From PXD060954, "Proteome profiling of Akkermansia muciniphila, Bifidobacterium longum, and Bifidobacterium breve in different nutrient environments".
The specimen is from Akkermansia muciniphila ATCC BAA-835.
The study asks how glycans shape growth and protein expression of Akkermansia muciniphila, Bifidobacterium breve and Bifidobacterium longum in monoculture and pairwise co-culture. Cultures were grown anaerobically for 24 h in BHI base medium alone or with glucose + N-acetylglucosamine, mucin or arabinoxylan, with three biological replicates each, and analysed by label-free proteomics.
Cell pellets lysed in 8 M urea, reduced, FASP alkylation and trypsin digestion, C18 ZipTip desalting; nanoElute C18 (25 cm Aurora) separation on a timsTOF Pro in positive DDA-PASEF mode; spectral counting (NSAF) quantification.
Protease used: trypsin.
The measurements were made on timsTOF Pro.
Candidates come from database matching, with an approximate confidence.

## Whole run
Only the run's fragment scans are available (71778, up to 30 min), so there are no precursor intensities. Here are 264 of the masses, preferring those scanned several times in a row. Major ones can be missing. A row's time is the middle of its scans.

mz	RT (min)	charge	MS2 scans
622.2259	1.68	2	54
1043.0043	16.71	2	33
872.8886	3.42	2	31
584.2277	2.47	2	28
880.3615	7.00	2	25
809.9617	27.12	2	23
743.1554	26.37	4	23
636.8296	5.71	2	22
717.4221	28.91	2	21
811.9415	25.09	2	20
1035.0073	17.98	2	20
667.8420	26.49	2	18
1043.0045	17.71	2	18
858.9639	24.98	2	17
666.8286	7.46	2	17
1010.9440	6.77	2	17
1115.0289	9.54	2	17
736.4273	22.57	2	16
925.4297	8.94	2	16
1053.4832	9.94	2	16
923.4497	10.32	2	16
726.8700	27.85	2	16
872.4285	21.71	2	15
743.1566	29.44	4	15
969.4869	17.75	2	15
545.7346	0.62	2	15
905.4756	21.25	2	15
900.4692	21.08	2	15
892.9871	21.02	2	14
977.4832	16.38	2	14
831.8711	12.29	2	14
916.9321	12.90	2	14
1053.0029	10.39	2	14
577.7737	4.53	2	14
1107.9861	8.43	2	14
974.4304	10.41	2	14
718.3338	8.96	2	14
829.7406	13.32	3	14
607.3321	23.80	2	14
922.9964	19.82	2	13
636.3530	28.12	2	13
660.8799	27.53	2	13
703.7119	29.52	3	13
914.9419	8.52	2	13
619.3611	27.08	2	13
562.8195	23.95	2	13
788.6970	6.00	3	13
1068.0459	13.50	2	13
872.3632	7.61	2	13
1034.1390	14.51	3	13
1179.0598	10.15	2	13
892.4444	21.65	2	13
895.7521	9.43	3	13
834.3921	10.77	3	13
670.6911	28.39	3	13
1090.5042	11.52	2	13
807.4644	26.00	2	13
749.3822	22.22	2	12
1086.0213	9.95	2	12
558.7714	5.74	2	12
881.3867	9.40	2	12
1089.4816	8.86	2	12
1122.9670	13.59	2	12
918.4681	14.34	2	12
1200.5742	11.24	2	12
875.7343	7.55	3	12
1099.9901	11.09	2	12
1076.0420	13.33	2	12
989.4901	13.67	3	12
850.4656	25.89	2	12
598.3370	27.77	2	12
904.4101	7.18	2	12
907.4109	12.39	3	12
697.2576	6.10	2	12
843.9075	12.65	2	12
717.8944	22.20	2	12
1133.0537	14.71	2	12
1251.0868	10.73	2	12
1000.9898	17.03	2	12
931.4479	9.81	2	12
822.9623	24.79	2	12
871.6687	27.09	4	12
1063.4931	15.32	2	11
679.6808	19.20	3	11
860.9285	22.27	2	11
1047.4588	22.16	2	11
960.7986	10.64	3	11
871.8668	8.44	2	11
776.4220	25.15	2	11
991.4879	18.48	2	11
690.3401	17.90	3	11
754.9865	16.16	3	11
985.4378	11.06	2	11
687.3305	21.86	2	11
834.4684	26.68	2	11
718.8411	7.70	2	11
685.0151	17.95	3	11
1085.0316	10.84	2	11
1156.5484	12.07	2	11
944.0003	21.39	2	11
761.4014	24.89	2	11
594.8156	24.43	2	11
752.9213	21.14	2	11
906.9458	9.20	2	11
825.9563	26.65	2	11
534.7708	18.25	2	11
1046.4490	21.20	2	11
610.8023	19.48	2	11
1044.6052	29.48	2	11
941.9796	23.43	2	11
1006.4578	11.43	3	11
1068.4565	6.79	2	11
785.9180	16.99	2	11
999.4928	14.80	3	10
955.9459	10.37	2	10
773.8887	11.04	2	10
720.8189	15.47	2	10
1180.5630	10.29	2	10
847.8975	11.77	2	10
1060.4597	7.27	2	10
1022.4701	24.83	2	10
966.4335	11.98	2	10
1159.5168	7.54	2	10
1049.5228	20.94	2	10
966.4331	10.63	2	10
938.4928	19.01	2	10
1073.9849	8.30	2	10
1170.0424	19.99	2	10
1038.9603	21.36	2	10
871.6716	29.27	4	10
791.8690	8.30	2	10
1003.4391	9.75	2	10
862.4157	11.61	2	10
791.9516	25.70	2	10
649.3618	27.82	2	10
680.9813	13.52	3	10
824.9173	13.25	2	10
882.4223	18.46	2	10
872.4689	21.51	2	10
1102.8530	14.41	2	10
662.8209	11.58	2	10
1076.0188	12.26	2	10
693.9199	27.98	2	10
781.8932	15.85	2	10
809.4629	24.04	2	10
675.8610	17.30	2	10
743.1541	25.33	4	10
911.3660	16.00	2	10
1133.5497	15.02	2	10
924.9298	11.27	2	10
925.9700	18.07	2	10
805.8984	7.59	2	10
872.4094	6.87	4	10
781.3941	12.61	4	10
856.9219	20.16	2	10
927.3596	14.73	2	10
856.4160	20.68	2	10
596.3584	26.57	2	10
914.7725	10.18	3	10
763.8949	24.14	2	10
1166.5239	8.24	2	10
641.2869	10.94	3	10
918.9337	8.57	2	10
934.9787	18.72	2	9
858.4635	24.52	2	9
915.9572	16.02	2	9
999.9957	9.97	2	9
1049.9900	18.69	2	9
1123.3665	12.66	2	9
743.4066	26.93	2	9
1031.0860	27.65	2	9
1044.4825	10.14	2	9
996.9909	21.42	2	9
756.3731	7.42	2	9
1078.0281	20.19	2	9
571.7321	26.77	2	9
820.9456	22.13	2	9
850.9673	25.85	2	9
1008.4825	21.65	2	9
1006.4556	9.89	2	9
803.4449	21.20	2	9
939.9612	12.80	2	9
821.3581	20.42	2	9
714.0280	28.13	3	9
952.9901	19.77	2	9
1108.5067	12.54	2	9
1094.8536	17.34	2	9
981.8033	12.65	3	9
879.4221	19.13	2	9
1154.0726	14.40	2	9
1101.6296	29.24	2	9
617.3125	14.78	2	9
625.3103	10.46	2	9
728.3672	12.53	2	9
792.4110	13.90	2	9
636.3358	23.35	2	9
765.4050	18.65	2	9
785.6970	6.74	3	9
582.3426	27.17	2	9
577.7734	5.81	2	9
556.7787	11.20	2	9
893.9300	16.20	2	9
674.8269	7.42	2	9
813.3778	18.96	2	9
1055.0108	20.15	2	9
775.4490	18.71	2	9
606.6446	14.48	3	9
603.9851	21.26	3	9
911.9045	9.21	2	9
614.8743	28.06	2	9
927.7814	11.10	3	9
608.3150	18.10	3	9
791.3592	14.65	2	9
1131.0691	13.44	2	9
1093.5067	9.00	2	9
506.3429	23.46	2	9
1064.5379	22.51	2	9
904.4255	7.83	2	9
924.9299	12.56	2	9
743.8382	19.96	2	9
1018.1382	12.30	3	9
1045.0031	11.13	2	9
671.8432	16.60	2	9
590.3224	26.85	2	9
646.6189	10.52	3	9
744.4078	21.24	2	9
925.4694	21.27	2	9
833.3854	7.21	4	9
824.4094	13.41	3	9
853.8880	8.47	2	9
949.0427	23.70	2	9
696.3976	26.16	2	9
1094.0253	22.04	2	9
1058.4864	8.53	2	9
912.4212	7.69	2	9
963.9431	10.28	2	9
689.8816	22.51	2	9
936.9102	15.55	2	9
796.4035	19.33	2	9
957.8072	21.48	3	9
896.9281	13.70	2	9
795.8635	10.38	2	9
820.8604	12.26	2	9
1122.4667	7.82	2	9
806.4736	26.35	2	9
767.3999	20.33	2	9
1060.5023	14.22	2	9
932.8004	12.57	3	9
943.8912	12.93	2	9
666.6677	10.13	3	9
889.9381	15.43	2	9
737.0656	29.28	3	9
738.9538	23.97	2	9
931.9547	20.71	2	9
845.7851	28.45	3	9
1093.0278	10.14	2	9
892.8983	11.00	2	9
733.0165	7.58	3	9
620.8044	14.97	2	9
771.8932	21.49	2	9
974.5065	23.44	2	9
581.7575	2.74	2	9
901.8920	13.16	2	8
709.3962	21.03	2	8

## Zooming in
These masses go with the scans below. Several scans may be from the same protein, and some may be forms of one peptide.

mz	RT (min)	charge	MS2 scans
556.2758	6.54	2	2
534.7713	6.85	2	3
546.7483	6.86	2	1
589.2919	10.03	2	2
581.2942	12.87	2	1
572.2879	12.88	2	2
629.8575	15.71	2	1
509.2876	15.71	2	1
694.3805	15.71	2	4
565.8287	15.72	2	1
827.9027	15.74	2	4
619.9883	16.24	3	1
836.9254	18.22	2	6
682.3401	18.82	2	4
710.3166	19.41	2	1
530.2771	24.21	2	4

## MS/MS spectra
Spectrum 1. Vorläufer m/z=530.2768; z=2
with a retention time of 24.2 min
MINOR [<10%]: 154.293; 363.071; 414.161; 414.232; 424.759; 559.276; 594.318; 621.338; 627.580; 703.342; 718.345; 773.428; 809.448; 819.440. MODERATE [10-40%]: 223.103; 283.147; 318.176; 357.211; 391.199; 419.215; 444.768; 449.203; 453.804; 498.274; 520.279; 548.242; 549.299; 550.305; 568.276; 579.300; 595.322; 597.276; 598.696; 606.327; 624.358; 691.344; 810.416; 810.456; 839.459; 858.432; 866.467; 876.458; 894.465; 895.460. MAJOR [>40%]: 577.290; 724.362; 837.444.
Explained peaks: 223.103: y2+ +GF; 703.342: y6+; 357.211: b3+ +KDL; 414.232: b4+ +G; 577.290: b5+ +Y; 724.362: b6+ +F; 837.444: b7+ +L; 894.465: b8+ +G; 819.440: b7-H2O+; 876.458: b8-H2O+; 549.299: a5+; 809.448: a7+; 866.467: a8+; 449.203: int DLGY
Proposed peptide: KDLGYFLGF
Match probability: 0.99
Other candidates: nothing close
Protein: Peptidyl-prolyl cis-trans isomerase (Amuc_1282, B2URM2)

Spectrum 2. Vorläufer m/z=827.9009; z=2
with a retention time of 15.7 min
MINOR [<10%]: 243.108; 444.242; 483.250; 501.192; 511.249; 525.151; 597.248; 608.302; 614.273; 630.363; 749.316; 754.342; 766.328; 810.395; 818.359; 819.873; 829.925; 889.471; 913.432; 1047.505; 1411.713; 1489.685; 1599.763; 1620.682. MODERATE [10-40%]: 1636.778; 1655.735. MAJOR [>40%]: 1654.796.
Explained peaks: 608.302: y5+; 889.471: y8+ +PAL; 1411.713: y12+; 525.151: b4+; 766.328: b6+ +LK; 1047.505: b9+ +PAL; 1654.796: parent+
Proposed peptide: DQEQLKPALDAFQK with an aluminium ion in place of three protons (+23.958 Da) (unlocalised)
Match probability: 0.40
Other candidates: something unlisted 0.60
Protein: Peptidyl-prolyl cis-trans isomerase (Amuc_1282, B2URM2), if the peptide is right

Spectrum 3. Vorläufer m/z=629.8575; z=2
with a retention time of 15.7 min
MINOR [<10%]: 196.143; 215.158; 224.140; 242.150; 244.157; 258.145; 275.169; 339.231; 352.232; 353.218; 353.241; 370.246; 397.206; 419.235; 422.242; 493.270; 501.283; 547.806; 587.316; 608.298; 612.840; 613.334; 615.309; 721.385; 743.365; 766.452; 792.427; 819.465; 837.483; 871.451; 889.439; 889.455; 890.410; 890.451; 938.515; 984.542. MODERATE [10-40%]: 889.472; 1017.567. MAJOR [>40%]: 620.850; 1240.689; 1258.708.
Explained peaks: 275.169: y2+ +QK; 422.242: y3+ +F; 493.270: y4+ +A; 608.298: y5+ +D; 721.385: y6+ +L; 792.427: y7+ +A; 889.472: y8+ +P; 1017.567: y9+ +K; 242.150: b2+ +QL; 370.246: b3+ +K; 766.452: b7+; 837.483: b8+ +A; 984.542: b9+ +F; 258.145: y2-NH3+; 871.451: y8-H2O+; 224.140: b2-H2O+; 352.232: b3-H2O+; 353.218: b3-NH3+; 819.465: b8-H2O+; 547.806: b10-H2O++; 620.850: parent-H2O++; 1258.708: parent+; 397.206: int PALD; 615.309: int PALDAF
Proposed peptide: QLKPALDAFQK
Match probability: 0.99
Other candidates: nothing close
Protein: Peptidyl-prolyl cis-trans isomerase (Amuc_1282, B2URM2)

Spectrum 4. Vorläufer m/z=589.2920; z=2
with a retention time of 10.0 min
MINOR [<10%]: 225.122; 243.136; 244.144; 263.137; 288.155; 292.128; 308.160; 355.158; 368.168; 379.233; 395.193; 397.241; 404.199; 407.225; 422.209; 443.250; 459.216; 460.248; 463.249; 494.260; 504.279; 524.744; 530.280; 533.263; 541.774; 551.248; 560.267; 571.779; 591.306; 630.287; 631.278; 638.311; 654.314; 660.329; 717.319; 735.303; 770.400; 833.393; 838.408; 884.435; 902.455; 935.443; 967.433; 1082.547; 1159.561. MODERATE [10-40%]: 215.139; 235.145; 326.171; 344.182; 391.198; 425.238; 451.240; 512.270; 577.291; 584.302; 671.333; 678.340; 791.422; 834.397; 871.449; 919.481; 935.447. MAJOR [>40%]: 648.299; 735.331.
Explained peaks: 422.209: y3+ +QM(ox)K; 551.248: y4+ +E; 648.299: y5+ +P; 735.331: y6+ +S; 368.168: y6++; 834.397: y7+ +V; 935.447: y8+ +T; 243.136: b2+ +EI; 344.182: b3+ +T; 443.250: b4+ +V; 530.280: b5+ +S; 884.435: b8+ +PEQ; 584.302: y5-CH4SO+; 630.287: y5-H2O+; 631.278: y5-NH3+; 671.333: y6-CH4SO+; 717.319: y6-H2O+; 770.400: y7-CH4SO+; 871.449: y8-CH4SO+; 459.216: y8-H2O++; 225.122: b2-H2O+; 326.171: b3-H2O+; 425.238: b4-H2O+; 512.270: b5-H2O+; 215.139: a2+; 288.155: int TVS; 355.158: int PEQ
Proposed peptide: EITVSPEQM(ox)K
Match probability: 0.99
Other candidates: nothing close
Protein: Peptidyl-prolyl cis-trans isomerase (Amuc_1282, B2URM2)

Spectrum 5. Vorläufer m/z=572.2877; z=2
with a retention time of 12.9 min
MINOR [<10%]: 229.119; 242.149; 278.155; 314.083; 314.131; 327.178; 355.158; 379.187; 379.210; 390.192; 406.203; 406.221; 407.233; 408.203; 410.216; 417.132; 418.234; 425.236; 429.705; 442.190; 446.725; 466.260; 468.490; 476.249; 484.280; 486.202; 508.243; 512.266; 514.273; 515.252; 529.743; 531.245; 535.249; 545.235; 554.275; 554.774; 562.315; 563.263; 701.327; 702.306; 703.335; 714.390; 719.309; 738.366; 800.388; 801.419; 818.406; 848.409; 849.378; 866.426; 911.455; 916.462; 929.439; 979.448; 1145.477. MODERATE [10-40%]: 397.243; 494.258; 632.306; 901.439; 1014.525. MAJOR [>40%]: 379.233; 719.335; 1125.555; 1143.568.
Explained peaks: 278.155: y2+ +MK; 535.249: y4+ +EQ; 632.306: y5+ +P; 719.335: y6+ +S; 818.406: y7+ +V; 901.439: y8+ +T(-h2o); 1014.525: y9+ +I; 425.236: b4+; 512.266: b5+ +S; 738.366: b7+ +PE; 866.426: b8+ +Q; 701.327: y6-H2O+; 702.306: y6-NH3+; 800.388: y7-H2O+; 407.233: b4-H2O+; 494.258: b5-H2O+; 848.409: b8-H2O+; 979.448: b9-H2O+; 397.243: a4+; 1143.568: parent+; 314.131: int SPE; 355.158: int PEQ; 442.190: int SPEQ; 486.202: int PEQM
Proposed peptide: EIT(-h2o)VSPEQMK
Match probability: 0.85
Other candidates: something unlisted 0.15
Protein: Peptidyl-prolyl cis-trans isomerase (Amuc_1282, B2URM2)

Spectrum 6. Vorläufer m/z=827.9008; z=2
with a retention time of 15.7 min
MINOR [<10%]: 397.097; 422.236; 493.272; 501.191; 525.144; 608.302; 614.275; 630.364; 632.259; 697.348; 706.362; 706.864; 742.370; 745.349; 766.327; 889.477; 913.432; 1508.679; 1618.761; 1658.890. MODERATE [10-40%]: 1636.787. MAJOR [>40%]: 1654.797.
Explained peaks: 422.236: y3+ +FQK; 493.272: y4+ +A; 608.302: y5+ +D; 889.477: y8+ +PAL; 706.362: y12++; 397.097: b3+ +DQE(al); 525.144: b4+ +Q; 766.327: b6+ +LK; 1508.679: b13+; 697.348: y12-H2O++; 1654.797: parent+
Proposed peptide: DQEQLKPALDAFQK, carrying an aluminium ion in place of three protons (+23.958 Da) at an undetermined site
Match probability: 0.40
Other candidates: something unlisted 0.60
Protein: Peptidyl-prolyl cis-trans isomerase (Amuc_1282, B2URM2), if the peptide is right

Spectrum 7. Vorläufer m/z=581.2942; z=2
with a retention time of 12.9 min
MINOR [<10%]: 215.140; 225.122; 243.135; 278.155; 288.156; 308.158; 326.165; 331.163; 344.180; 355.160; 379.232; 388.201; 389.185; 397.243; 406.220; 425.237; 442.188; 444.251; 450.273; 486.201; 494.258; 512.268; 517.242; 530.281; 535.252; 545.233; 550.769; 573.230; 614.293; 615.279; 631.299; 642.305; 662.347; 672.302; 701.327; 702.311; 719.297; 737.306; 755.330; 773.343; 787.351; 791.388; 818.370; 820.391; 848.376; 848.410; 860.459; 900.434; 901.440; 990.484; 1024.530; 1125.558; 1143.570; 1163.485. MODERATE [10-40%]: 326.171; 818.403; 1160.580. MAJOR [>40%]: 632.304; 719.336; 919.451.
Relative to scan 4, this peptide measures about 16.00 Da lighter. Shared peaks include that scan's b2+, b3+ and b5+. Moved by the same mass: that scan's y4+ to 535.252, y5+ to 632.304, y6+ to 719.336, y7+ to 818.403, y8+ to 919.451.
Explained peaks: 278.155: y2+ +MK; 535.252: y4+ +EQ; 632.304: y5+ +P; 719.336: y6+ +S; 818.403: y7+ +V; 919.451: y8+ +T; 243.135: b2+ +EI; 344.180: b3+ +T; 530.281: b5+ +VS; 388.201: y3-H2O+; 389.185: y3-NH3+; 517.242: y4-H2O+; 614.293: y5-H2O+; 615.279: y5-NH3+; 701.327: y6-H2O+; 702.311: y6-NH3+; 901.440: y8-H2O+; 225.122: b2-H2O+; 326.171: b3-H2O+; 425.237: b4-H2O+; 512.268: b5-H2O+; 215.140: a2+; 288.156: int TVS; 355.160: int PEQ; 442.188: int SPEQ; 486.201: int PEQM
Proposed peptide: EITVSPEQMK
Match probability: 0.99
Other candidates: nothing close
Protein: Peptidyl-prolyl cis-trans isomerase (Amuc_1282, B2URM2)
Likely also present: AVAAGEPDGFVK, charge 2, m/z 580.79; its peaks: 662.347: y6+; 791.388: y7+; 848.410: y8+; 990.484: y10+

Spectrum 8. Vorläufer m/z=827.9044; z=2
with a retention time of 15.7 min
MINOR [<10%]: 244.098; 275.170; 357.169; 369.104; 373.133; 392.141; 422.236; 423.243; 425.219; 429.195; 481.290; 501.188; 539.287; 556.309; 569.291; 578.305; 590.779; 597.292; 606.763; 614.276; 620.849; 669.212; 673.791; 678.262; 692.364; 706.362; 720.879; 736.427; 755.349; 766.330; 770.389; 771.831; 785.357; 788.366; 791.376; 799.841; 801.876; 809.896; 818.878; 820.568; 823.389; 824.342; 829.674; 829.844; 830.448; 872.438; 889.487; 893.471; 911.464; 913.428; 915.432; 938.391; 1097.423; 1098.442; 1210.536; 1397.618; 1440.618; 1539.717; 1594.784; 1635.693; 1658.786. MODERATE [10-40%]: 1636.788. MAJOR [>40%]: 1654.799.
Explained peaks: 275.170: y2+ +QK; 422.236: y3+ +F; 913.428: y8+; 706.362: y12++; 770.389: y13++ +Q; 373.133: b3+ +DQE; 501.188: b4+ +Q; 614.276: b5+ +L; 569.291: y10-NH3++; 1654.799: parent+
Proposed peptide: DQEQLKPALDAFQK plus an aluminium ion in place of three protons (+23.958 Da), site not determined
Match probability: 0.40
Other candidates: something unlisted 0.60
Protein: Peptidyl-prolyl cis-trans isomerase (Amuc_1282, B2URM2), if the peptide is right

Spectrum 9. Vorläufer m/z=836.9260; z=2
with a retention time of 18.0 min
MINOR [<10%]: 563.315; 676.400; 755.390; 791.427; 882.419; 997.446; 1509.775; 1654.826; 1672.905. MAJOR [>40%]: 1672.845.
Explained peaks: 882.419: y8+; 997.446: y9+ +D; 1509.775: y14+; 755.390: y14++; 563.315: b5+; 676.400: b6+ +L; 791.427: b7+ +D; 1672.845: parent+
Proposed peptide: YKGTLLDGTVFDDTK
Match probability: 0.90
Other candidates: nothing close
Protein: Peptidyl-prolyl cis-trans isomerase (Amuc_1282, B2URM2)

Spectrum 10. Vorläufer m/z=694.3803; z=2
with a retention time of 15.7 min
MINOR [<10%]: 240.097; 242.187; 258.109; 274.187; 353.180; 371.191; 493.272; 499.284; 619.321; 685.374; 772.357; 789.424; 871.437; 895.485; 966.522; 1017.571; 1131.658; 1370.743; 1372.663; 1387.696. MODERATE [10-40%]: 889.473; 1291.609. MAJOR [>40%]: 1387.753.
Relative to scan 3, the neutral mass is about 129.05 Da heavier. Recurring here: that scan's y4+, y8+ and y9+. Shifted by that mass: that scan's b2+ to 371.191 (b3+ here), b3+ to 499.284 (b4+ here), b7+ to 895.485 (b8+ here), b8+ to 966.522 (b9+ here).
Explained peaks: 493.272: y4+; 889.473: y8+; 1017.571: y9+ +K; 258.109: b2+ +EQ; 371.191: b3+ +L; 499.284: b4+ +K; 895.485: b8+; 966.522: b9+ +A; 240.097: b2-H2O+; 353.180: b3-H2O+; 685.374: parent-H2O++; 1387.753: parent+
Proposed peptide: EQLKPALDAFQK
Match probability: 0.90
Other candidates: nothing close
Protein: Peptidyl-prolyl cis-trans isomerase (Amuc_1282, B2URM2)

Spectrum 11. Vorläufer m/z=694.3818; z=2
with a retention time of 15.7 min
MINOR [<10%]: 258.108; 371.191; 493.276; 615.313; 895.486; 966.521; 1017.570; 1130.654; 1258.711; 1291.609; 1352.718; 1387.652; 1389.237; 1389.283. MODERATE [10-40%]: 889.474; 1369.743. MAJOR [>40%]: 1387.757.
Same precursor as scan 10 and at about the same time. Shared peaks include that scan's b2+, b3+, b8+, b9+, y4+, y8+ and y9+.
Explained peaks: 493.276: y4+; 889.474: y8+; 1017.570: y9+ +K; 1130.654: y10+ +L; 1258.711: y11+ +Q; 258.108: b2+ +EQ; 371.191: b3+ +L; 895.486: b8+; 966.521: b9+ +A; 1387.757: parent+
Proposed peptide: EQLKPALDAFQK
Match probability: 0.99
Other candidates: nothing close
Protein: Peptidyl-prolyl cis-trans isomerase (Amuc_1282, B2URM2)

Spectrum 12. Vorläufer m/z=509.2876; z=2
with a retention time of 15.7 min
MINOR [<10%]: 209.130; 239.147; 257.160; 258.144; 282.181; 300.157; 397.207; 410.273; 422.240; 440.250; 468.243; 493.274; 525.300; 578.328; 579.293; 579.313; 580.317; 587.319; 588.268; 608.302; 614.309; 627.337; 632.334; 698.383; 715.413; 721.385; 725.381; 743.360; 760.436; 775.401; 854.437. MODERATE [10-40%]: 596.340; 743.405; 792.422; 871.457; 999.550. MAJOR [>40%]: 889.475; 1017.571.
Compared with scan 3, this peptide measures about 241.14 Da lighter. Shared peaks include scan 3's y3+, y4+, y5+, y6+, y7+ and y8+. Moved by the same mass: that scan's b7+ to 525.300 (b5+ here), b8+ to 596.340 (b6+ here), b9+ to 743.405 (b7+ here).
Explained peaks: 422.240: y3+ +FQK; 493.274: y4+ +A; 608.302: y5+ +D; 721.385: y6+ +L; 792.422: y7+ +A; 889.475: y8+ +P; 410.273: b4+; 525.300: b5+ +D; 596.340: b6+ +A; 743.405: b7+ +F; 871.457: b8+ +Q; 257.160: y2-H2O+; 258.144: y2-NH3+; 775.401: y7-NH3+; 209.130: b2-NH3+; 578.328: b6-H2O+; 579.313: b6-NH3+; 854.437: b8-NH3+; 715.413: a7+; 1017.571: parent+; 282.181: int PAL; 300.157: int ALD; 397.207: int PALD; 468.243: int PALDA
Proposed peptide: KPALDAFQK
Match probability: 0.99
Other candidates: nothing close
Protein: Peptidyl-prolyl cis-trans isomerase (Amuc_1282, B2URM2)

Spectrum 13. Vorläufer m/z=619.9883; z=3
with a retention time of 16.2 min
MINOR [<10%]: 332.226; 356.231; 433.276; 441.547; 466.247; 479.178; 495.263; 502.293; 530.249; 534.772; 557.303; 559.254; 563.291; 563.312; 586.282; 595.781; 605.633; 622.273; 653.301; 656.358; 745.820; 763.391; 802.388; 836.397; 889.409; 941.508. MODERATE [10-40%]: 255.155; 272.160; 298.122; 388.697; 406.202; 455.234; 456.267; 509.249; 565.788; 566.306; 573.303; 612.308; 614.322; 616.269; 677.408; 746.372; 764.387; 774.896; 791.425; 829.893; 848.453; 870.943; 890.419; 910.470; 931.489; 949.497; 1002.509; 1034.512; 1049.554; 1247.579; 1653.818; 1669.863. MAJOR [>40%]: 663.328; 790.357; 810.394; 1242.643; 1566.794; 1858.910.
Explained peaks: 332.226: y3+ +KGK; 433.276: y4+ +T; 663.328: y6+ +DD; 810.394: y7+ +F; 455.234: y8++ +V; 1566.794: y15+; 563.312: b5+; 791.425: b7+ +LD; 848.453: b8+ +G; 949.497: b9+ +T; 774.896: y15-H2O++; 931.489: b9-H2O+; 466.247: b9-H2O++; 272.160: int GTL; 479.178: int FDDT
Proposed peptide: YKGTLLDGTVFDDTKGK
Match probability: 0.99
Other candidates: nothing close
Protein: Peptidyl-prolyl cis-trans isomerase (Amuc_1282, B2URM2)

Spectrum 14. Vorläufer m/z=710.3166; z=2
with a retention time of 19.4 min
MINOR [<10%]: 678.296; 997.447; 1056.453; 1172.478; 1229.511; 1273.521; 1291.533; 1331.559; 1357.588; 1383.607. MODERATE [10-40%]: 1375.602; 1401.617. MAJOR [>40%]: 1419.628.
Explained peaks: nothing assigned
Proposed peptide: no confident match

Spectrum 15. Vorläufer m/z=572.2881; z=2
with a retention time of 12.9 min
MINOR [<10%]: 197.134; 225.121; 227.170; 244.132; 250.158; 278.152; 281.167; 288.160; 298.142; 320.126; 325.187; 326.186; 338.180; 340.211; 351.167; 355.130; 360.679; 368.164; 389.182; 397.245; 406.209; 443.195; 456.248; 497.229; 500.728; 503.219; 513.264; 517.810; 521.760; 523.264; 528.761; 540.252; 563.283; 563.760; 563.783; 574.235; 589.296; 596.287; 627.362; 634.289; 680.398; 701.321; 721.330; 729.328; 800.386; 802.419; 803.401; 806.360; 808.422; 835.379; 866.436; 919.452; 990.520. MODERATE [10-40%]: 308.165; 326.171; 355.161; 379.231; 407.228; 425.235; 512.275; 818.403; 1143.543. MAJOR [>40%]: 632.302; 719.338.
Relative to scan 7, the neutral mass is about 18.01 Da lighter. The peaks in common include that scan's y2+, y5+, y6+, y7+ and y8+. Shifted by that mass: that scan's b2+ to 225.121, b3+ to 326.171, b5+ to 512.275.
Explained peaks: 278.152: y2+ +MK; 406.209: y3+ +Q; 632.302: y5+ +PE; 719.338: y6+ +S; 818.403: y7+ +V; 919.452: y8+ +T; 225.121: b2+ +(pyro)-EI; 326.171: b3+ +T; 425.235: b4+ +V; 512.275: b5+ +S; 866.436: b8+ +PEQ; 389.182: y3-NH3+; 701.321: y6-H2O+; 351.167: y6-H2O++; 800.386: y7-H2O+; 308.165: b3-H2O+; 407.228: b4-H2O+; 397.245: a4+; 563.283: parent-H2O++; 563.783: parent-NH3++; 355.161: int PEQ
Proposed peptide: (pyro)-EITVSPEQMK
Match probability: 0.75
Other candidates: something unlisted 0.25
Protein: Peptidyl-prolyl cis-trans isomerase (Amuc_1282, B2URM2), if the peptide is right

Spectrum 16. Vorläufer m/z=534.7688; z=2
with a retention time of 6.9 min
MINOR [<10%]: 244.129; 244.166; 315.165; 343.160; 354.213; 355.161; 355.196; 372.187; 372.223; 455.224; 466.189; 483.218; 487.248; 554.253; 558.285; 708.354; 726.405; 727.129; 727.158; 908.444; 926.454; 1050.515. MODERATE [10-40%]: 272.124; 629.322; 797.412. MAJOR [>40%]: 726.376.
Explained peaks: 244.166: y2+ +PK; 372.223: y3+ +Q; 487.248: y4+ +D; 558.285: y5+ +A; 629.322: y6+ +A; 315.165: y6++; 726.376: y7+ +P; 797.412: y8+ +A; 926.454: y9+ +E; 272.124: b3+ +AAE; 343.160: b4+ +A; 354.213: y3-H2O+; 355.196: y3-NH3+; 908.444: y9-H2O+; 244.129: a3+; 355.161: int PAAD; 483.218: int PAADQ
Proposed peptide: AAEAPAADQPK
Match probability: 0.99
Other candidates: nothing close
Protein: Peptidyl-prolyl cis-trans isomerase (Amuc_1282, B2URM2)

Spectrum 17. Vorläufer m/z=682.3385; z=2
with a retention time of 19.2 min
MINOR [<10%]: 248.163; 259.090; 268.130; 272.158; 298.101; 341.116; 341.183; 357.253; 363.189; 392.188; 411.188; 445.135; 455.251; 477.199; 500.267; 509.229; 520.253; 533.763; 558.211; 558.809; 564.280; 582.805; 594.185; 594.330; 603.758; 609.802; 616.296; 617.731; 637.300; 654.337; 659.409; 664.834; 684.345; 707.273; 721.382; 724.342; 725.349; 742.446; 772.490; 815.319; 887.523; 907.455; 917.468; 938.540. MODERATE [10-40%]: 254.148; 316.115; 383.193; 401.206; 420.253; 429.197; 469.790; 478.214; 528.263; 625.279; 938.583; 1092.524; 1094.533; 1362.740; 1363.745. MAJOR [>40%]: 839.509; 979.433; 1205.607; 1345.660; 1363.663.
Explained peaks: 248.163: y2+ +TK; 363.189: y3+ +D; 478.214: y4+ +D; 625.279: y5+ +F; 724.342: y6+ +V; 979.433: y9+ +DGT(-h2o); 1092.524: y10+ +L; 1205.607: y11+ +L; 272.158: b3+ +GTL; 500.267: b5+ +LD; 254.148: b3-H2O+; 721.382: b8-H2O+; 1363.663: parent+; 477.199: int VFDD
Proposed peptide: GTLLDGT(-h2o)VFDDTK
Match probability: 0.85
Other candidates: GTLLD(-h2o)GTVFDDTK 0.05
Too few site-determining ions to place the modification firmly.
Protein: Peptidyl-prolyl cis-trans isomerase (Amuc_1282, B2URM2)

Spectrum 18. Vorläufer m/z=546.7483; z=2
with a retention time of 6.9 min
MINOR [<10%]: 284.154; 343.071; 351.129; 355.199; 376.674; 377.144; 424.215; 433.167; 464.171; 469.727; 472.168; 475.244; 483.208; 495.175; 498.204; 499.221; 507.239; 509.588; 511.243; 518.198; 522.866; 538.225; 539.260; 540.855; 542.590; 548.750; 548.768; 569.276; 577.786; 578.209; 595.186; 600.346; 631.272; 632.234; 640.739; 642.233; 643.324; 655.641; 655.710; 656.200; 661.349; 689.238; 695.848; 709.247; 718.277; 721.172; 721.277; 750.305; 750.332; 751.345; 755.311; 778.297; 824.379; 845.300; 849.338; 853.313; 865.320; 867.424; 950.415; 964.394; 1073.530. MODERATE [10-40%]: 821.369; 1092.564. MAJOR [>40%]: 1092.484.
Explained peaks: 750.332: y7+; 821.369: y8+ +A; 950.415: y9+ +E; 511.243: b6+; 721.277: b8+ +AD(al); 849.338: b9+ +Q; 355.199: y3-NH3+; 538.225: parent-NH3++; 1092.484: parent+
Proposed peptide: AAEAPAADQPK with an aluminium ion in place of three protons (+23.958 Da); the site is not settled
Match probability: 0.40
Other candidates: something unlisted 0.60
Protein: Peptidyl-prolyl cis-trans isomerase (Amuc_1282, B2URM2), if the peptide is right

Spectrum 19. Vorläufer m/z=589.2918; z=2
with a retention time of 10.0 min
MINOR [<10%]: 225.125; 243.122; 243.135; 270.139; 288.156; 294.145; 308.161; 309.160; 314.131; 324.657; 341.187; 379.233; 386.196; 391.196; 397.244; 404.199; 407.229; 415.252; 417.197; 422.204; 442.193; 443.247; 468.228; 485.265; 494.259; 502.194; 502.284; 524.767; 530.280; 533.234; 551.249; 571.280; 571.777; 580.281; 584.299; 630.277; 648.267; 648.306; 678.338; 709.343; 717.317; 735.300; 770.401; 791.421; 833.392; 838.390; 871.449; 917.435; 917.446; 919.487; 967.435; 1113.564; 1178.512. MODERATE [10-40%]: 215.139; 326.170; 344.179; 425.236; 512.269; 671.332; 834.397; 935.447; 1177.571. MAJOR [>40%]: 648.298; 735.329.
Same precursor as scan 4 and at about the same time. The peaks in common include scan 4's b4+, b5+, y3+, y4+, y5+, y6+, y7+ and y8+.
Explained peaks: 294.145: y2+ +M(ox)K; 422.204: y3+ +Q; 551.249: y4+ +E; 648.306: y5+ +P; 324.657: y5++; 735.329: y6+ +S; 834.397: y7+ +V; 935.447: y8+ +T; 468.228: y8++; 524.767: y9++ +I; 243.135: b2+ +EI; 344.179: b3+ +T; 443.247: b4+ +V; 530.280: b5+ +S; 533.234: y4-H2O+; 584.299: y5-CH4SO+; 671.332: y6-CH4SO+; 717.317: y6-H2O+; 770.401: y7-CH4SO+; 871.449: y8-CH4SO+; 917.435: y8-H2O+; 225.125: b2-H2O+; 326.170: b3-H2O+; 425.236: b4-H2O+; 512.269: b5-H2O+; 215.139: a2+; 415.252: a4+; 502.284: a5+; 580.281: parent-H2O++; 1177.571: parent+; 288.156: int TVS; 314.131: int SPE; 442.193: int SPEQ; 502.194: int PEQM(ox)
Proposed peptide: EITVSPEQM(ox)K
Match probability: 0.99
Other candidates: nothing close
Protein: Peptidyl-prolyl cis-trans isomerase (Amuc_1282, B2URM2)

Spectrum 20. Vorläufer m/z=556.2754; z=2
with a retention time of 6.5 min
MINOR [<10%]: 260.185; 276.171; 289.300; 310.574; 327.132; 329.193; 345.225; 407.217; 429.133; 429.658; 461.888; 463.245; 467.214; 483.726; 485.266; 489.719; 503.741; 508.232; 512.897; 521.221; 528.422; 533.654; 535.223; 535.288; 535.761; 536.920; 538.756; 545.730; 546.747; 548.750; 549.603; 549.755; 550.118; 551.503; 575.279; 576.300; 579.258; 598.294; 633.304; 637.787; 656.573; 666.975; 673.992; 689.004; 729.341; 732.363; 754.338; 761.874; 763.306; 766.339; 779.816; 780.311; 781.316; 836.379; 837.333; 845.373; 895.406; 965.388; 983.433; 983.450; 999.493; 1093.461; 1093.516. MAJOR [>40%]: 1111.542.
Explained peaks: 576.300: y5+; 836.379: y7+ +ME; 983.450: y8+ +F; 276.171: b2+ +KF; 407.217: b3+ +M; 780.311: b6+ +EEN(deam); 837.333: b7+ +G; 763.306: b6-NH3+; 1111.542: parent+
Proposed peptide: KFMEEN(deam)GKK
Match probability: 0.60
Other candidates: something unlisted 0.40
Protein: Peptidyl-prolyl cis-trans isomerase (Amuc_1282, B2URM2), if the peptide is right

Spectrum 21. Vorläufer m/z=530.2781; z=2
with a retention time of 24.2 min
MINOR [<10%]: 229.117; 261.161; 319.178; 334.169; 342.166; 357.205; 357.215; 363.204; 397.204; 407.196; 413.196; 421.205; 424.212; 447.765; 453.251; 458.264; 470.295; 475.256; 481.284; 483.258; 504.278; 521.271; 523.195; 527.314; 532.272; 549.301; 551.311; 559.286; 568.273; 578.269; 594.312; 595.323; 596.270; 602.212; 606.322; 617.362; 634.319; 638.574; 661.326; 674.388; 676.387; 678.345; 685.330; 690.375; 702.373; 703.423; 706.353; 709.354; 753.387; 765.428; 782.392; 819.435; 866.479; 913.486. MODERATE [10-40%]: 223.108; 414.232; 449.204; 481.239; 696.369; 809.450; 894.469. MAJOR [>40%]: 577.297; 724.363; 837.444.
Same precursor as scan 1 and at about the same time. Recurring here: scan 1's b3+, b4+, b5+, b6+, b7+, b8+ and y2+.
Explained peaks: 223.108: y2+ +GF; 483.258: y4+ +FL; 357.215: b3+ +KDL; 414.232: b4+ +G; 577.297: b5+ +Y; 724.363: b6+ +F; 837.444: b7+ +L; 894.469: b8+ +G; 397.204: b4-NH3+; 559.286: b5-H2O+; 706.353: b6-H2O+; 819.435: b7-H2O+; 549.301: a5+; 696.369: a6+; 809.450: a7+; 866.479: a8+; 521.271: parent-H2O++; 229.117: int DL; 261.161: int FL; 449.204: int DLGY
Proposed peptide: KDLGYFLGF
Match probability: 0.99
Other candidates: nothing close
Protein: Peptidyl-prolyl cis-trans isomerase (Amuc_1282, B2URM2)

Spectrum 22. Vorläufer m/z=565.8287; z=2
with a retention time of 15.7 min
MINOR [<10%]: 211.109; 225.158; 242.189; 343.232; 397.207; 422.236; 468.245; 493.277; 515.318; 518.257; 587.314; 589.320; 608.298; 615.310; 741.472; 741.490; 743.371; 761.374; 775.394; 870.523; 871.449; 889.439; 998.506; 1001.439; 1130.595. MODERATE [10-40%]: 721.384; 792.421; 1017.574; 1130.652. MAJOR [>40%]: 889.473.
Against scan 12, this peptide measures about 113.08 Da heavier. The peaks in common include scan 12's y3+, y4+, y5+, y6+, y7+ and y8+.
Explained peaks: 422.236: y3+ +FQK; 493.277: y4+ +A; 608.298: y5+ +D; 721.384: y6+ +L; 792.421: y7+ +A; 889.473: y8+ +P; 1017.574: y9+ +K; 242.189: b2+ +LK; 775.394: y7-NH3+; 225.158: b2-NH3+; 1130.652: parent+; 397.207: int PALD; 468.245: int PALDA; 615.310: int PALDAF
Proposed peptide: LKPALDAFQK
Match probability: 0.99
Other candidates: nothing close
Protein: Peptidyl-prolyl cis-trans isomerase (Amuc_1282, B2URM2)

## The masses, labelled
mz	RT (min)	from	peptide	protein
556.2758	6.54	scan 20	KFMEEN(deam)GKK (uncertain)	Peptidyl-prolyl cis-trans isomerase (B2URM2), if the peptide is right
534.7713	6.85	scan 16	AAEAPAADQPK	Peptidyl-prolyl cis-trans isomerase (B2URM2)
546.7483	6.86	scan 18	AAEAPAADQPK plus an aluminium ion in place of three protons (+23.958 Da), site not determined (only a guess)	Peptidyl-prolyl cis-trans isomerase (B2URM2), if the peptide is right
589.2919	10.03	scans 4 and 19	EITVSPEQM(ox)K	Peptidyl-prolyl cis-trans isomerase (B2URM2)
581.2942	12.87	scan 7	EITVSPEQMK	Peptidyl-prolyl cis-trans isomerase (B2URM2)
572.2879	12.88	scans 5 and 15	EIT(-h2o)VSPEQMK	Peptidyl-prolyl cis-trans isomerase (B2URM2)
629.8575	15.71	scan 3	QLKPALDAFQK	Peptidyl-prolyl cis-trans isomerase (B2URM2)
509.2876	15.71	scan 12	KPALDAFQK	Peptidyl-prolyl cis-trans isomerase (B2URM2)
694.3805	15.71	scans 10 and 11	EQLKPALDAFQK	Peptidyl-prolyl cis-trans isomerase (B2URM2)
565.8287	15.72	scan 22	LKPALDAFQK	Peptidyl-prolyl cis-trans isomerase (B2URM2)
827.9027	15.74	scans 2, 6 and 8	DQEQLKPALDAFQK, carrying an aluminium ion in place of three protons (+23.958 Da) at an undetermined site (only a guess)	Peptidyl-prolyl cis-trans isomerase (B2URM2), if the peptide is right
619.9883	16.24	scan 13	YKGTLLDGTVFDDTKGK	Peptidyl-prolyl cis-trans isomerase (B2URM2)
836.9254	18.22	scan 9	YKGTLLDGTVFDDTK	Peptidyl-prolyl cis-trans isomerase (B2URM2)
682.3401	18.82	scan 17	GTLLDGT(-h2o)VFDDTK (site uncertain)	Peptidyl-prolyl cis-trans isomerase (B2URM2)
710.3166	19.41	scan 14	unknown	-
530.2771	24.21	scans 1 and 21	KDLGYFLGF	Peptidyl-prolyl cis-trans isomerase (B2URM2)

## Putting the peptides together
- Scans 1, 3, 4, 5, 7, 9, 10, 11, 12, 13, 16, 17, 19, 21 and 22: 10 peptides of Peptidyl-prolyl cis-trans isomerase (Amuc_1282, B2URM2). These scans cover residues 26-36, 40-58, 97-108 and 172-188 of its 277 residues. Scans 2, 6, 8, 15, 18 and 20 may belong here too.